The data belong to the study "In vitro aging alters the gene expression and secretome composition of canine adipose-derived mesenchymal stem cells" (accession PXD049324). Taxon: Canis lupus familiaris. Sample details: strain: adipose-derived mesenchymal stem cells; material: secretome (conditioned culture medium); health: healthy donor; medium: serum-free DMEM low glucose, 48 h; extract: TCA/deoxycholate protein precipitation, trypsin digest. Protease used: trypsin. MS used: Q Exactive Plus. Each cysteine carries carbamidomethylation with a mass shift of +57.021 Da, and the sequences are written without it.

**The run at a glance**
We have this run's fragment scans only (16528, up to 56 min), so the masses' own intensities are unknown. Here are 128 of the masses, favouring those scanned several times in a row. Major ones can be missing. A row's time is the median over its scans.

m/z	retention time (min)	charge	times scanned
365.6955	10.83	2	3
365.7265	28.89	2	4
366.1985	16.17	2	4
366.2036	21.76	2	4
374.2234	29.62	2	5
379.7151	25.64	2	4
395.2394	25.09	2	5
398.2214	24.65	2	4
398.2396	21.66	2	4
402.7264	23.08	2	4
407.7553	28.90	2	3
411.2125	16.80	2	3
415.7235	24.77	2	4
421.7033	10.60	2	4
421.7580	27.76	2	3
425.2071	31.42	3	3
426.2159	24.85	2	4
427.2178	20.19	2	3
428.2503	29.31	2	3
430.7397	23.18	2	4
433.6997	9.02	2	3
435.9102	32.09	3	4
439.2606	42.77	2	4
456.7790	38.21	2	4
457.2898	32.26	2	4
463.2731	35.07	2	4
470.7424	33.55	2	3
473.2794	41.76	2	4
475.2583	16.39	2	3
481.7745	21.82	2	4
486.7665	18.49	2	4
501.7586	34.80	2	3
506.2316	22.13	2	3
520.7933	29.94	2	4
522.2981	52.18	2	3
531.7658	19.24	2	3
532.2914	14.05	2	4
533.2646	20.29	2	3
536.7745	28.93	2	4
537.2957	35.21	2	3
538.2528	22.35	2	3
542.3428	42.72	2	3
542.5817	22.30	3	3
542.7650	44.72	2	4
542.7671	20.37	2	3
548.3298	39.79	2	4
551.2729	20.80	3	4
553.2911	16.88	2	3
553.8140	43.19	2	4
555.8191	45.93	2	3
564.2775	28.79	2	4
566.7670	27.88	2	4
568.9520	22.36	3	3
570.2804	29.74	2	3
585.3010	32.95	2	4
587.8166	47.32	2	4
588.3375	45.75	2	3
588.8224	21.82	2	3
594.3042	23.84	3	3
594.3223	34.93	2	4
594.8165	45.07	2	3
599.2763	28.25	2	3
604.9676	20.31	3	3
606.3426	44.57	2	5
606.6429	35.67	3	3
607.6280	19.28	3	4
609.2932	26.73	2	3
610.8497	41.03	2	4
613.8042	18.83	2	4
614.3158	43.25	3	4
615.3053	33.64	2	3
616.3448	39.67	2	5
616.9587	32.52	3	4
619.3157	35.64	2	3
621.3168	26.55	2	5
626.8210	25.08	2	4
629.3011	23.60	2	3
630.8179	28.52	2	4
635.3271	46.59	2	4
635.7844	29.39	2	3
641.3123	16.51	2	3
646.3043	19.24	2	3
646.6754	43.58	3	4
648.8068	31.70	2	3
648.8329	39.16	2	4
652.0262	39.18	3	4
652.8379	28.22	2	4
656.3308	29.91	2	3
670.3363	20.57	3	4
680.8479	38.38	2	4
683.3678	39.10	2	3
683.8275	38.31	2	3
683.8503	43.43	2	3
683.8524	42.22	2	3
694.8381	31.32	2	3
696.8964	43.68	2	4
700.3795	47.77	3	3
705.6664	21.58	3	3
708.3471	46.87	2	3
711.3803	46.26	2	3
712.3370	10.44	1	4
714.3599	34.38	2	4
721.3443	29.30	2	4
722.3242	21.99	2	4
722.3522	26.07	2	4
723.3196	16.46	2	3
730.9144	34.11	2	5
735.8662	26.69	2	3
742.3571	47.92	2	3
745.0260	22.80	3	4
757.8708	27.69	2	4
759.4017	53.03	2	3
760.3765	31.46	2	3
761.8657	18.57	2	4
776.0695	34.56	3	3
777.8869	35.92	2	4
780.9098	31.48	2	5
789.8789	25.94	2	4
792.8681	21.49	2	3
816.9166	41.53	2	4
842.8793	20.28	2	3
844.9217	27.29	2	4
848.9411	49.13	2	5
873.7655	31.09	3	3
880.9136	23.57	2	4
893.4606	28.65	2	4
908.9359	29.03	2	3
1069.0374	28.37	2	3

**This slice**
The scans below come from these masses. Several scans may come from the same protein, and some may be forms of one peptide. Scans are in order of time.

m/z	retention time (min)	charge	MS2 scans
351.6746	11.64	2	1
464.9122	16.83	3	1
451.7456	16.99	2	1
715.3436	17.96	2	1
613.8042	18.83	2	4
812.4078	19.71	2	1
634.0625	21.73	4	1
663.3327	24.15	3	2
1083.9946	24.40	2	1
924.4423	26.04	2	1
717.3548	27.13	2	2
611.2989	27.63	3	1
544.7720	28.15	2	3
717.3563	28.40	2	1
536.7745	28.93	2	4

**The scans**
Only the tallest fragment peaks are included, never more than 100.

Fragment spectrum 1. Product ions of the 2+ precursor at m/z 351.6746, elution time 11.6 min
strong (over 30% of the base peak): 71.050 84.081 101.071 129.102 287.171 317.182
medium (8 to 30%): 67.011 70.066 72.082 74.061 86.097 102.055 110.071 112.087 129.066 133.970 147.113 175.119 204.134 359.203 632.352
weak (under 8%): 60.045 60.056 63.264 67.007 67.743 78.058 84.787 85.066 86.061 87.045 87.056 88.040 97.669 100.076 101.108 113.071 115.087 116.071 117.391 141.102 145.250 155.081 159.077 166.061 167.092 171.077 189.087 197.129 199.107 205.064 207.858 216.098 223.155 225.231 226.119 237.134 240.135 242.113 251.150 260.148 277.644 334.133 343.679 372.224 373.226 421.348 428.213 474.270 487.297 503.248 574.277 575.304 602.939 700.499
Peak annotations: 70.066 = immonium P, 84.081 = immonium K-NH3, 101.071 = a2, 101.108 = immonium K, 102.055 = immonium E, 129.066 = b2, 129.102 = y1-H2O, 147.113 = y1, 204.134 = y2, 317.182 = y3, 428.213 = y4-H2O, 503.248 = y5
Putative peptide: GAAGEP(ox)GK
Match confidence: 90%
From: Collagen alpha-1(I) chain (COL1A1, Q9XSJ7)

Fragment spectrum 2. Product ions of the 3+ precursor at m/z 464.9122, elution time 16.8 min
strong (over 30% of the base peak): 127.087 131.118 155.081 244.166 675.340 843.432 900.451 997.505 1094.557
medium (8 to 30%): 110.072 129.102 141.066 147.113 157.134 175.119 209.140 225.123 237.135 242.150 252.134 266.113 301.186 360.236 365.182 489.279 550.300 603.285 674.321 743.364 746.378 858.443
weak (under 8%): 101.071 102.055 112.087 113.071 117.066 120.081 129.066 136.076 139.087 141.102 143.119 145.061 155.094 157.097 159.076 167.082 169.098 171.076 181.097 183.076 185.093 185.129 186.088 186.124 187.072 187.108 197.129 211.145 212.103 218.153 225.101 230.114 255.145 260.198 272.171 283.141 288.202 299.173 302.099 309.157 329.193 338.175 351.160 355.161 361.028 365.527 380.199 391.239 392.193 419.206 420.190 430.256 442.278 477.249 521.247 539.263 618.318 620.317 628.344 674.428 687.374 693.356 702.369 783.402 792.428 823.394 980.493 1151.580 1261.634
Peak annotations: 101.071 = immonium Q, 102.055 = immonium E, 112.087 = immonium R-NH3, 175.119 = y1, 225.123 = b2-NH3, 242.150 = b2, 252.134 = int. GPP, 283.141 = int. QGP, 299.173 = b3, 309.157 = int. GPPG, 338.175 = y6++, 355.161 = int. PAGE, 360.236 = y3, 365.182 = y7-NH3++, 365.527 = y11+++, 477.249 = int. PPGPAG, 489.279 = y4, 539.263 = y11-NH3++, 550.300 = b6, 618.318 = y5, 675.340 = y6, 746.378 = y7, 843.432 = y8, 900.451 = y9, 997.505 = y10, 1094.557 = y11, 1151.580 = y12, 1261.634 = y13-H2O
Putative peptide: IQGPPGPAGEEGKR
Match confidence: 99%
From: Collagen alpha-1(I) chain (COL1A1, Q9XSJ7)

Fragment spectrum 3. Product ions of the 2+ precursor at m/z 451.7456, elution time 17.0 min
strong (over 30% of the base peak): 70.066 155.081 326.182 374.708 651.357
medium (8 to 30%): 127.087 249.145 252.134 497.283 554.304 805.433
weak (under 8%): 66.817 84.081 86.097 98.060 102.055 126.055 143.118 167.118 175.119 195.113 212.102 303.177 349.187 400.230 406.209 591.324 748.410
Peak annotations: 70.066 = immonium P, 127.087 = a2, 155.081 = b2, 167.118 = int. PP-CO, 175.119 = y1, 195.113 = int. PP, 249.145 = y5++, 252.134 = b3, 303.177 = y3, 326.182 = y7++, 349.187 = b4, 374.708 = y8++, 400.230 = y4, 406.209 = b5, 497.283 = y5, 554.304 = y6, 651.357 = y7, 748.410 = y8, 805.433 = y9
Putative peptide: PGPPGPPGAR
Match confidence: 99%
From: Collagen alpha-1(I) chain (COL1A1, Q9XSJ7)

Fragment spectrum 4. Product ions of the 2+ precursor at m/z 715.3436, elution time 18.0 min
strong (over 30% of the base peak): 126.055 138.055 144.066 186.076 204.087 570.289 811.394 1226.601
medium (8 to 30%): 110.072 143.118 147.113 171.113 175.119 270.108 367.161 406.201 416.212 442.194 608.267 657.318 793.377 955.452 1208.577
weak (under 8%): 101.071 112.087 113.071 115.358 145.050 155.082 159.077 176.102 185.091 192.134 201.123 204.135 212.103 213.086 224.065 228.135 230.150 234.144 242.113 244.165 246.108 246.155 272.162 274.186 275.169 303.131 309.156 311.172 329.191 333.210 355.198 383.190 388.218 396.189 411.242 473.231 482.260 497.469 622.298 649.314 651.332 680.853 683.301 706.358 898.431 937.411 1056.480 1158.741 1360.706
Peak annotations: 138.055 = HexNAc fragment oxonium, 143.118 = a2, 144.066 = HexNAc fragment oxonium, 147.113 = y1, 155.082 = int. PG, 159.077 = int. TG, 171.113 = b2, 185.091 = int. SP, 186.076 = HexNAc-H2O oxonium, 204.087 = HexNAc oxonium, 204.135 = y2, 213.086 = int. PD, 242.113 = int. GSP, 244.165 = a3, 246.108 = int. TGS, 270.108 = int. GPD, 272.162 = b3, 311.172 = b4-H2O, 367.161 = int. PGPD, 388.218 = a5, 396.189 = int. PGSPG, 406.201 = y9++, 416.212 = b5, 473.231 = y5, 570.289 = b7, 657.318 = b8, 793.377 = b10-H2O, 811.394 = b10, 898.431 = y10, 955.452 = y11, 1056.480 = y12, 1226.601 = Y0
Putative peptide: GLTGSPGSPGPDGK with O-linked sugar of composition HexNAc1 (+203.079 Da) (unlocalised)
Match confidence: 90%
From: Collagen alpha-1(I) chain (COL1A1, Q9XSJ7)

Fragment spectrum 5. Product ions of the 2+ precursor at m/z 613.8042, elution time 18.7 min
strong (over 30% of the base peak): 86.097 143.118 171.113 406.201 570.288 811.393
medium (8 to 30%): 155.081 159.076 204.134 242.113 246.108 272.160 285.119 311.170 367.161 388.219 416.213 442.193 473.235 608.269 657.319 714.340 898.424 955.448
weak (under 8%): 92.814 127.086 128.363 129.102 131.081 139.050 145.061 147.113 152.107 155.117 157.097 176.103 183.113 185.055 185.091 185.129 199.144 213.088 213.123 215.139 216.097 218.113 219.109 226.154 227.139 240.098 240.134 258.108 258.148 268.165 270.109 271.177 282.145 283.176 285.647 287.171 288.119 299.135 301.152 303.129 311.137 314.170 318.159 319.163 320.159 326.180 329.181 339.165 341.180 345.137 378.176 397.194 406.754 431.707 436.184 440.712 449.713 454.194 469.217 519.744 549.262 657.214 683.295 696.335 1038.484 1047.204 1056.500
Peak annotations: 86.097 = immonium L/I, 127.086 = int. PG-CO, 129.102 = y1-H2O, 131.081 = int. TG-CO, 143.118 = a2, 145.061 = int. GS, 147.113 = y1, 155.081 = int. PG, 157.097 = int. SP-CO, 159.076 = int. TG, 171.113 = b2, 185.091 = int. SP, 204.134 = y2, 213.088 = int. PD, 215.139 = int. LT, 242.113 = int. GSP, 246.108 = int. TGS, 270.109 = int. GPD, 272.160 = b3, 299.135 = int. GSPG, 301.152 = y3-H2O, 311.170 = b4-H2O, 319.163 = y3, 320.159 = y7-H2O++, 329.181 = b4, 339.165 = int. PGSP, 367.161 = int. PGPD, 388.219 = a5, 397.194 = y9-H2O++, 406.201 = y9++, 416.213 = b5, 440.712 = y10-H2O++, 449.713 = y10++, 469.217 = y11-H2O++, 473.235 = y5, 519.744 = y12-H2O++, 570.288 = b7, 657.319 = b8, 696.335 = y8-H2O, 714.340 = y8, 811.393 = b10, 898.424 = y10, 955.448 = y11, 1038.484 = y12-H2O, 1056.500 = y12
Putative peptide: GLTGSPGSPGPDGK
Match confidence: 99%
From: Collagen alpha-1(I) chain (COL1A1, Q9XSJ7)

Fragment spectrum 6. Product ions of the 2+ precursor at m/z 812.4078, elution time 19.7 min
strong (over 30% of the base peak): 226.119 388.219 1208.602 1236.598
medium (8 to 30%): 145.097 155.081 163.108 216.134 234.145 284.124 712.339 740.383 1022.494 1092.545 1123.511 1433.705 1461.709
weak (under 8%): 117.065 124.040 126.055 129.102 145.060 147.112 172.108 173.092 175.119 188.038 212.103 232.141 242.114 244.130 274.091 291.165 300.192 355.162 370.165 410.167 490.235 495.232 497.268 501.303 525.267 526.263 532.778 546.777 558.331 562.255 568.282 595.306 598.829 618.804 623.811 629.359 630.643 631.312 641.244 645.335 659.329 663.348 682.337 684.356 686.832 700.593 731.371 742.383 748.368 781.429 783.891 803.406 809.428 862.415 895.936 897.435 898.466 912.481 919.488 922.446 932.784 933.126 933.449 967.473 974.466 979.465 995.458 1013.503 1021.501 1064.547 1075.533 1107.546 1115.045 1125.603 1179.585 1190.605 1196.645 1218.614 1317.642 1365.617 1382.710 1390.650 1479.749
Peak annotations: none
Putative peptide: unassigned

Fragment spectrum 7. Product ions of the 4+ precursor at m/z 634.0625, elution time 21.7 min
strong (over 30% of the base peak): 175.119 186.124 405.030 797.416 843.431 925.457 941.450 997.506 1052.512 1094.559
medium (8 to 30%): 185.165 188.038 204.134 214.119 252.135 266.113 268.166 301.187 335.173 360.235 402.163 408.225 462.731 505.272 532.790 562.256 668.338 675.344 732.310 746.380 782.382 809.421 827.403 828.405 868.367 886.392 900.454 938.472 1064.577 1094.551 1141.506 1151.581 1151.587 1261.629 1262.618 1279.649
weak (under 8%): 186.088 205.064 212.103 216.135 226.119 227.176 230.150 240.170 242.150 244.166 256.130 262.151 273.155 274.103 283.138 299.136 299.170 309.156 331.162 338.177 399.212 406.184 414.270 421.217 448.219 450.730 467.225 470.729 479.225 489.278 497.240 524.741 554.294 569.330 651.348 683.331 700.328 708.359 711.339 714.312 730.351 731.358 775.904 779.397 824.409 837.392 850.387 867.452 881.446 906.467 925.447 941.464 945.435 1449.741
Peak annotations: none
Putative peptide: not identified

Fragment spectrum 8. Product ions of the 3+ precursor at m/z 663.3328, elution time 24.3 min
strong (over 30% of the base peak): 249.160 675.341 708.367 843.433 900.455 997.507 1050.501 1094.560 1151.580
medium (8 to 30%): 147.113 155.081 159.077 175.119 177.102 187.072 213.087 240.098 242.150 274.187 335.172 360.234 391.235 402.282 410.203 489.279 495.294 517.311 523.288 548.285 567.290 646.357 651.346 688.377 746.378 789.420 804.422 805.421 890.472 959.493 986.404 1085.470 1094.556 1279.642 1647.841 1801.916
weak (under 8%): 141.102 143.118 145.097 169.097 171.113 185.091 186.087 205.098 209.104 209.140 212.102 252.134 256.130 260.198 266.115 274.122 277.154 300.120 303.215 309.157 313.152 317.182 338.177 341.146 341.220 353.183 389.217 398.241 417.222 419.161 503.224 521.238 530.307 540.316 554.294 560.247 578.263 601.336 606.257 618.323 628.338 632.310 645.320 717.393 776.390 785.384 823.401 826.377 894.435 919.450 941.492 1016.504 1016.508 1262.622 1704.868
Relative to scan 2, this peptide measures about 595.26 Da heavier. Shared peaks include scan 2's y6, y6++, y7, y8, y9, y10, y11 and y12. Shifted by that mass: scan 2's b3 to 894.435 (b10 here).
Peak annotations: 141.102 = int. PA-CO, 143.118 = int. GI-CO, 155.081 = int. PG, 159.077 = a2, 169.097 = int. PA, 171.113 = int. GI, 175.119 = y1, 186.087 = int. QG, 187.072 = b2, 242.150 = int. IQ, 252.134 = int. PGP, 256.130 = a3, 266.115 = b3-H2O, 303.215 = y2, 309.157 = int. GPPG, 313.152 = a4, 338.177 = y6++, 341.146 = b4, 353.183 = int. PGPT, 360.234 = y3, 410.203 = int. PGPTG, 489.279 = y4, 521.238 = b6-H2O, 523.288 = int. PGPTGI, 554.294 = int. PTGIQG, 567.290 = y12-H2O++, 578.263 = b7-H2O, 618.323 = y5, 675.341 = y6, 746.378 = y7, 843.433 = y8, 894.435 = b10, 900.455 = y9, 997.507 = y10, 1094.560 = y11, 1151.580 = y12, 1262.622 = y13-NH3, 1279.642 = y13, 1647.841 = y17, 1704.868 = y18, 1801.916 = y19
Putative peptide: GEPGPTGIQGPPGPAGEEGKR
Match confidence: 99%
From: Collagen alpha-1(I) chain (COL1A1, Q9XSJ7)

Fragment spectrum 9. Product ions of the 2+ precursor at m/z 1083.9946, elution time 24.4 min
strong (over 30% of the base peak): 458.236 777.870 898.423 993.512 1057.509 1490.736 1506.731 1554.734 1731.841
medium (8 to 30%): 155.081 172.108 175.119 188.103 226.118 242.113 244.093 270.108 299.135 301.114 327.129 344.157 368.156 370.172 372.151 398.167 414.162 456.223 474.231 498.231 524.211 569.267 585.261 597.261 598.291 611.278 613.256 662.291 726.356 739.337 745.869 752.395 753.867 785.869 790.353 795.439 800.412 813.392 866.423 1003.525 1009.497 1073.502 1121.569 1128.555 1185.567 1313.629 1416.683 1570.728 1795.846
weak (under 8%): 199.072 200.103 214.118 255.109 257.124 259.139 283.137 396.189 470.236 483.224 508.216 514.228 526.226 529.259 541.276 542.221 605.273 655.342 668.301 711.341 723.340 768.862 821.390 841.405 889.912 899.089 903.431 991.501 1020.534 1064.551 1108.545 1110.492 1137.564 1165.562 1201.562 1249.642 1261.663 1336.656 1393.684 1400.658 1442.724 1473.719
Peak annotations: 175.119 = y1, 200.103 = int. AGA, 226.118 = int. GAP, 242.113 = int. GAP(ox), 244.093 = b3, 257.124 = int. QGA, 299.135 = int. GAP(ox)G, 301.114 = b4, 344.157 = y3-NH3, 370.172 = int. PGSQ, 372.151 = b5, 396.189 = int. P(ox)GAPG, 458.236 = y4, 483.224 = int. P(ox)GAPGS, 498.231 = int. PGSQGA, 514.228 = a7, 524.211 = b7-H2O, 541.276 = y5-CH4SO, 542.221 = b7, 585.261 = a8, 598.291 = y6-CH4SO, 605.273 = y5, 613.256 = b8, 662.291 = y6, 726.356 = y7-CH4SO, 745.869 = y16-CH4SO++, 768.862 = y16-H2O++, 777.870 = y16++, 790.353 = y7, 813.392 = y17++, 866.423 = y19-CH4SO++, 889.912 = y19-NH3++, 898.423 = y19++, 903.431 = y8, 993.512 = y10-CH4SO, 1057.509 = y10, 1064.551 = y11-CH4SO, 1121.569 = y12-CH4SO, 1128.555 = y11, 1185.567 = y12, 1313.629 = y13, 1336.656 = y14-CH4SO, 1393.684 = y15-CH4SO, 1400.658 = y14, 1490.736 = y16-CH4SO, 1554.734 = y16, 1731.841 = y19-CH4SO, 1795.846 = y19
Putative peptide: GDAGAP(ox)GAPGSQGAPGLQGM(ox)PGER
Match confidence: 45%
Alternatives: GDAGAP(ox)GAPGSQGAPGLQGMP(ox)GER (confidence 25%)
The site of the modification is ambiguous.
From: Collagen alpha-1(I) chain (COL1A1, Q9XSJ7), if the peptide is right

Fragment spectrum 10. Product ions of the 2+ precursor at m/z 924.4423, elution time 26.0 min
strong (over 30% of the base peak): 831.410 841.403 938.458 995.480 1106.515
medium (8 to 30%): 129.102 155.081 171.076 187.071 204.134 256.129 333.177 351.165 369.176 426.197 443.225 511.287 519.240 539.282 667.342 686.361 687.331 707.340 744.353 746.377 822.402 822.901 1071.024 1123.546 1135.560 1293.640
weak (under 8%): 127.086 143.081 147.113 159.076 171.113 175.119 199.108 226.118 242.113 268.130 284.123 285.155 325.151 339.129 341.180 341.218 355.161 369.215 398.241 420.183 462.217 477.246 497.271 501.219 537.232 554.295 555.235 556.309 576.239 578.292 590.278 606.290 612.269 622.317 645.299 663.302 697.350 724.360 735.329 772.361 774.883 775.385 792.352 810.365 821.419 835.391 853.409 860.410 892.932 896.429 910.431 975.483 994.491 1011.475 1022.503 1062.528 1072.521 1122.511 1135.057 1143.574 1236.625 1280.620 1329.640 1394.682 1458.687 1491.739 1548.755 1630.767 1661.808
Peak annotations: 127.086 = int. GP-CO, 129.102 = y1-H2O, 143.081 = int. P(ox)G-CO, 147.113 = y1, 155.081 = int. GP, 159.076 = a2, 171.076 = int. P(ox)G, 171.113 = int. GI, 187.071 = b2, 199.108 = int. PT, 204.134 = y2, 226.118 = int. GPA, 256.129 = int. GPT, 268.130 = int. P(ox)GP, 333.177 = y3, 339.129 = b4-H2O, 355.161 = int. PAGE, 369.176 = int. P(ox)GPT, 369.215 = int. PTGI, 426.197 = int. P(ox)GPTG, 462.217 = y4, 477.246 = int. PPGPAG, 497.271 = int. PTGIQ, 519.240 = y5, 537.232 = b6-H2O, 539.282 = int. P(ox)GPTGI, 554.295 = int. PTGIQG, 555.235 = b6, 590.278 = y6, 612.269 = b7, 687.331 = y7, 707.340 = b8-H2O, 744.353 = y8, 746.377 = y16++, 774.883 = y17++, 822.402 = y18-H2O++, 822.901 = y18-NH3++, 831.410 = y18++, 835.391 = b9-H2O, 841.403 = y9, 853.409 = b9, 910.431 = b10, 938.458 = y10, 995.480 = y11, 1106.515 = y12-NH3, 1123.546 = y12, 1236.625 = y13, 1293.640 = y14, 1329.640 = b15, 1394.682 = y15, 1491.739 = y16, 1548.755 = y17, 1661.808 = y18
Putative peptide: GEP(ox)GPTGIQGPPGPAGEEGK
Match confidence: 90%
From: Collagen alpha-1(I) chain (COL1A1, Q9XSJ7)

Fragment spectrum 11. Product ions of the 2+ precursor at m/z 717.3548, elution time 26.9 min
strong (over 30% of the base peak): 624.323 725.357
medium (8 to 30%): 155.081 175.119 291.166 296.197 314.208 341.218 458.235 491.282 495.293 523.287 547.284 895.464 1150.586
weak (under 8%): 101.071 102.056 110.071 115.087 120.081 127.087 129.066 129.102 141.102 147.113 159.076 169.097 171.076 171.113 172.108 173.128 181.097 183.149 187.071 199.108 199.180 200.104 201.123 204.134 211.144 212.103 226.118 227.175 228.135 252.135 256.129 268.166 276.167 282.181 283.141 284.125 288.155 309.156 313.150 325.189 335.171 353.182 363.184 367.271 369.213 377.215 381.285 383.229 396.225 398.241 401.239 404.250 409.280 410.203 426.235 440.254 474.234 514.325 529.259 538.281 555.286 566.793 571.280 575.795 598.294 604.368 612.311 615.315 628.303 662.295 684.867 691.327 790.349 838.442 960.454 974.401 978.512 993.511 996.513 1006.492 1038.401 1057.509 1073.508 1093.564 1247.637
Peak annotations: 102.056 = immonium E, 127.087 = int. PG-CO, 155.081 = int. PG, 159.076 = a2, 171.076 = int. P(ox)G, 171.113 = int. GL, 175.119 = y1, 181.097 = int. PT-H2O, 187.071 = b2, 199.108 = int. PT, 252.135 = int. PGP, 256.129 = a3, 284.125 = b3, 309.156 = int. GPPG, 313.150 = int. GPTG, 353.182 = int. PGPT, 363.184 = y7++, 369.213 = int. PTGL, 410.203 = int. PGPTG, 458.235 = y4, 523.287 = int. PGPTGL, 538.281 = y11-H2O++, 547.284 = y11++, 555.286 = y5, 566.793 = y12-H2O++, 575.795 = y12++, 612.311 = y6, 615.315 = y13-H2O++, 624.323 = y13++, 725.357 = y7, 838.442 = y8, 895.464 = y9, 996.513 = y10, 1093.564 = y11, 1150.586 = y12, 1247.637 = y13
Putative peptide: GEPGPTGLP(ox)GPPGER
Match confidence: 45%
Alternatives: GEPGPTGLPGPP(ox)GER (confidence 25%); GEPGPTGLPGP(ox)PGER (confidence 5%)
The site of the modification is ambiguous.
From: Collagen alpha-1(I) chain (COL1A1, Q9XSJ7), if the peptide is right

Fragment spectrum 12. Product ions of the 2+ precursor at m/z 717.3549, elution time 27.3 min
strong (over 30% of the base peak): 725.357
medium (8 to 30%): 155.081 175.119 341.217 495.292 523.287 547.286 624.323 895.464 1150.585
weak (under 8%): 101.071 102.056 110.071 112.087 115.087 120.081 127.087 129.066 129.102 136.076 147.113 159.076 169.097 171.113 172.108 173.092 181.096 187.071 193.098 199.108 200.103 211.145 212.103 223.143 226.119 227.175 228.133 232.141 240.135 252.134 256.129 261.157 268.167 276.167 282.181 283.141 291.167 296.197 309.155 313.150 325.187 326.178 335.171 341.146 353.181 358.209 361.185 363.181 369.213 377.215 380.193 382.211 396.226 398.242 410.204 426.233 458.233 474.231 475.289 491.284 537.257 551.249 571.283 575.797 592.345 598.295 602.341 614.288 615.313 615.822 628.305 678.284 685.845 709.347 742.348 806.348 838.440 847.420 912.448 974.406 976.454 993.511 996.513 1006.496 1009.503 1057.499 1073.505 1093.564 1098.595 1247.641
Peak annotations: 102.056 = immonium E, 112.087 = immonium R-NH3, 127.087 = int. PG-CO, 155.081 = int. PG, 159.076 = a2, 171.113 = int. GL, 175.119 = y1, 181.096 = int. PT-H2O, 187.071 = b2, 199.108 = int. PT, 211.145 = int. LP, 252.134 = int. PGP, 256.129 = a3, 268.167 = int. GLP, 313.150 = a4, 325.187 = int. GLPG, 341.146 = b4, 353.181 = int. PGPT, 361.185 = y3, 363.181 = y7++, 369.213 = int. PTGL, 410.204 = int. PGPTG, 474.231 = y4, 523.287 = int. PGPTGL, 547.286 = y11++, 551.249 = int. PGPP(ox)GE, 571.283 = y5, 575.797 = y12++, 615.313 = y13-H2O++, 624.323 = y13++, 628.305 = y6, 709.347 = b8, 725.357 = y7, 838.440 = y8, 895.464 = y9, 996.513 = y10, 1093.564 = y11, 1150.585 = y12, 1247.641 = y13
Putative peptide: GEPGPTGLPGPP(ox)GER
Match confidence: 70%
From: Collagen alpha-1(I) chain (COL1A1, Q9XSJ7), if the peptide is right

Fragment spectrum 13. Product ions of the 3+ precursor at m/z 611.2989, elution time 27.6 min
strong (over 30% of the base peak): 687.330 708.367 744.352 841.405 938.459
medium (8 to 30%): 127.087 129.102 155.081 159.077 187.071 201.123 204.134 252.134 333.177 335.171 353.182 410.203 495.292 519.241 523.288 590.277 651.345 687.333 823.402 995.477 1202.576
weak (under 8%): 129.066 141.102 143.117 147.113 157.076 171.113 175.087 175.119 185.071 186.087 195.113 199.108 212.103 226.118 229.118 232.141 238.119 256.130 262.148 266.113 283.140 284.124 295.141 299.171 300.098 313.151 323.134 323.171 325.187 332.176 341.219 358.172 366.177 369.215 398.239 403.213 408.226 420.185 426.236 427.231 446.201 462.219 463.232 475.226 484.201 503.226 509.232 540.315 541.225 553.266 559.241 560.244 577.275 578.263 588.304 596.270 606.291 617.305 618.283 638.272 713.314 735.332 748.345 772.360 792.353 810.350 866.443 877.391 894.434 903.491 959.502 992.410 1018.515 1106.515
Relative to scan 10, this peptide measures about 16.00 Da lighter. The peaks in common include scan 10's y4, y5, y6, y7, y8, y9, y10 and y11. Moved by the same mass: that scan's b7 to 596.270, b10 to 894.434.
Peak annotations: 127.087 = int. PG-CO, 129.066 = int. AG, 129.102 = y1-H2O, 143.117 = int. GI-CO, 147.113 = y1, 155.081 = int. PG, 159.077 = a2, 171.113 = int. GI, 186.087 = int. QG, 187.071 = b2, 195.113 = int. PP, 199.108 = int. PT, 204.134 = y2, 226.118 = int. GPA, 252.134 = int. PGP, 256.130 = a3, 266.113 = b3-H2O, 283.140 = int. QGP, 284.124 = b3, 299.171 = int. GIQ, 313.151 = int. GPTG, 323.134 = b4-H2O, 323.171 = int. PGPA, 333.177 = y3, 353.182 = int. PGPT, 369.215 = int. PTGI, 410.203 = int. PGPTG, 420.185 = b5-H2O, 462.219 = y4, 484.201 = int. PAGEE, 509.232 = int. PGPAGE, 519.241 = y5, 523.288 = int. PGPTGI, 541.225 = int. PAGEEG, 553.266 = y12-H2O++, 590.277 = y6, 596.270 = b7, 687.330 = y7, 744.352 = y8, 841.405 = y9, 894.434 = b10, 938.459 = y10, 995.477 = y11, 1106.515 = y12-NH3
Putative peptide: GEPGPTGIQGPPGPAGEEGK
Match confidence: 99%
From: Collagen alpha-1(I) chain (COL1A1, Q9XSJ7)

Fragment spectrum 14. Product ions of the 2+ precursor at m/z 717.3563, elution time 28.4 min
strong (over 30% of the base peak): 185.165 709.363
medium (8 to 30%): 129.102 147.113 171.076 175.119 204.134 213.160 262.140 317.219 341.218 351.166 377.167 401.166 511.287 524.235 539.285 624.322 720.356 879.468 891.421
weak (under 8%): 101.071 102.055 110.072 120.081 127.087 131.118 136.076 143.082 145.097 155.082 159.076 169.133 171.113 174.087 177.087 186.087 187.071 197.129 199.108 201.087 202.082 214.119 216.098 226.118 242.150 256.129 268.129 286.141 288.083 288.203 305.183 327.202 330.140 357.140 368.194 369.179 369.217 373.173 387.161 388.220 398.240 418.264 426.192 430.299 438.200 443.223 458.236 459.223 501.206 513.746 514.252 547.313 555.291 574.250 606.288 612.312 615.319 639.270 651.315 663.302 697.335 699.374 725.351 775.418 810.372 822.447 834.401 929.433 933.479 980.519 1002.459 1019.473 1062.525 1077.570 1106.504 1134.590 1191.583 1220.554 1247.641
Peak annotations: 102.055 = immonium E, 159.076 = a2, 175.119 = y1, 187.071 = b2, 256.129 = int. GPT, 268.129 = int. P(ox)GP, 357.140 = b4, 369.179 = int. P(ox)GPT, 458.236 = y4, 539.285 = y11++, 555.291 = y5, 612.312 = y6, 615.319 = y13-H2O++, 624.322 = y13++, 709.363 = y7, 725.351 = b8, 822.447 = y8, 879.468 = y9, 980.519 = y10, 1077.570 = y11, 1134.590 = y12, 1247.641 = y13
Putative peptide: GEP(ox)GPTGLPGPPGER
Match confidence: 90%
From: Collagen alpha-1(I) chain (COL1A1, Q9XSJ7)

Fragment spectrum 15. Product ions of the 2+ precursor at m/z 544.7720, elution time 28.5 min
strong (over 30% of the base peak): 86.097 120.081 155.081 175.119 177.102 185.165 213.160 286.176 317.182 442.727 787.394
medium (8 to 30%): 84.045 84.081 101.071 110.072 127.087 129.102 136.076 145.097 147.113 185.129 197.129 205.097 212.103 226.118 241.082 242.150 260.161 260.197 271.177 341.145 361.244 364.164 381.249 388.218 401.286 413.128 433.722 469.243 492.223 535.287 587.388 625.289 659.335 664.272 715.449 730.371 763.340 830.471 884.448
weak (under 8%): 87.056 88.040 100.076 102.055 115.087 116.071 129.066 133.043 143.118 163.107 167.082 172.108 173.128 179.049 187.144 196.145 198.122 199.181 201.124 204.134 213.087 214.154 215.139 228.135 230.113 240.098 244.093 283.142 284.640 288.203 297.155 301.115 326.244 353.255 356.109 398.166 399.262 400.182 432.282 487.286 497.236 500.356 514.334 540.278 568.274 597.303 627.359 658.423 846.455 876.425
Peak annotations: 84.081 = immonium K-NH3, 88.040 = immonium D, 120.081 = immonium F, 129.102 = y1-H2O, 147.113 = y1, 177.102 = a2, 205.097 = b2, 226.118 = int. PGA, 228.135 = int. GVA, 242.150 = y2-H2O, 244.093 = int. GAD, 260.161 = y2, 301.115 = int. GADG, 317.182 = y3, 341.145 = int. PGAD, 388.218 = y4, 398.166 = int. PGADG, 433.722 = y10-H2O++, 442.727 = y10++, 487.286 = y5, 497.236 = int. PGADGV, 659.335 = y7, 730.371 = y8, 787.394 = y9, 884.448 = y10
Putative peptide: GFPGADGVAGP(ox)K
Match confidence: 75%
From: Collagen alpha-1(I) chain (COL1A1, Q9XSJ7), if the peptide is right

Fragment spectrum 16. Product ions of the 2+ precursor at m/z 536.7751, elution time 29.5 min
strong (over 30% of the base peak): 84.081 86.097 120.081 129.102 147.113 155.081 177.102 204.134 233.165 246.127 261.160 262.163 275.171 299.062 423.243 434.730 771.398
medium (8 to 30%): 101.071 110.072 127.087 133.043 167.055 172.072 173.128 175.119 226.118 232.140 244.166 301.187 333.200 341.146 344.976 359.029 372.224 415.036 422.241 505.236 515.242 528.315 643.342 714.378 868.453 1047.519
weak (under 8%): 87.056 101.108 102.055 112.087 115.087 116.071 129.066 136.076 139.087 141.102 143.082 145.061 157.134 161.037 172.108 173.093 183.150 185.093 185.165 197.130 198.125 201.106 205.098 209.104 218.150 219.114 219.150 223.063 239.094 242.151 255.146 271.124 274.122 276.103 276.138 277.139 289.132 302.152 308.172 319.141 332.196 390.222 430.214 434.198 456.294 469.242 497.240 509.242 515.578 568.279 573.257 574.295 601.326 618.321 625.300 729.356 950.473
Peak annotations: 84.081 = immonium K-NH3, 101.108 = immonium K, 120.081 = immonium F, 129.102 = y1-H2O, 147.113 = y1, 177.102 = a2, 205.098 = b2, 226.118 = int. PGA, 244.166 = y2, 301.187 = y3, 302.152 = b3, 341.146 = int. PGAD, 372.224 = y4, 434.730 = y10++, 497.240 = int. PGADGV, 528.315 = y6, 643.342 = y7, 714.378 = y8, 771.398 = y9, 868.453 = y10
Putative peptide: GFPGADGVAGPK
Match confidence: 99%
From: Collagen alpha-1(I) chain (COL1A1, Q9XSJ7)
Apparently also in the isolation window: CICKPGFQLASDGR (3+), giving 175.119 = y1, 232.140 = y2, 274.122 = b2, 434.198 = y4, 505.236 = y5, 618.321 = y6, 950.473 = y9, 1047.519 = y10

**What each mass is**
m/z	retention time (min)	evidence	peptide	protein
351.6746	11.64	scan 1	GAAGEP(ox)GK	COL1A1
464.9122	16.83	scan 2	IQGPPGPAGEEGKR	COL1A1
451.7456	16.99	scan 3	PGPPGPPGAR	COL1A1
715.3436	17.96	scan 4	GLTGSPGSPGPDGK + O-linked sugar of composition HexNAc1 (+203.079 Da) (site open)	COL1A1
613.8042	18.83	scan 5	GLTGSPGSPGPDGK	COL1A1
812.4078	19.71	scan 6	unlabelled	-
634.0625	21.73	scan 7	unlabelled	-
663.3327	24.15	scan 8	GEPGPTGIQGPPGPAGEEGKR	COL1A1
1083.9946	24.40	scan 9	GDAGAP(ox)GAPGSQGAPGLQGM(ox)PGER (only a guess)	COL1A1, if the peptide is right
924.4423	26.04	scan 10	GEP(ox)GPTGIQGPPGPAGEEGK	COL1A1
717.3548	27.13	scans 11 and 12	GEPGPTGLPGPP(ox)GER (uncertain)	COL1A1, if the peptide is right
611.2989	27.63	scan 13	GEPGPTGIQGPPGPAGEEGK	COL1A1
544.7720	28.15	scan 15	GFPGADGVAGP(ox)K (uncertain)	COL1A1, if the peptide is right
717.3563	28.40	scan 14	GEP(ox)GPTGLPGPPGER	COL1A1
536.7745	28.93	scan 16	GFPGADGVAGPK	COL1A1

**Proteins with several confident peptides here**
- Scans 1, 2, 3, 4, 5, 8, 10, 13, 14 and 16: 8 peptides of Collagen alpha-1(I) chain (COL1A1, Q9XSJ7). These scans cover residues 445-465, 469-483, 490-501, 535-548, 561-570 and 583-590 of its 1460 residues. Scans 9, 11, 12 and 15 may belong here too.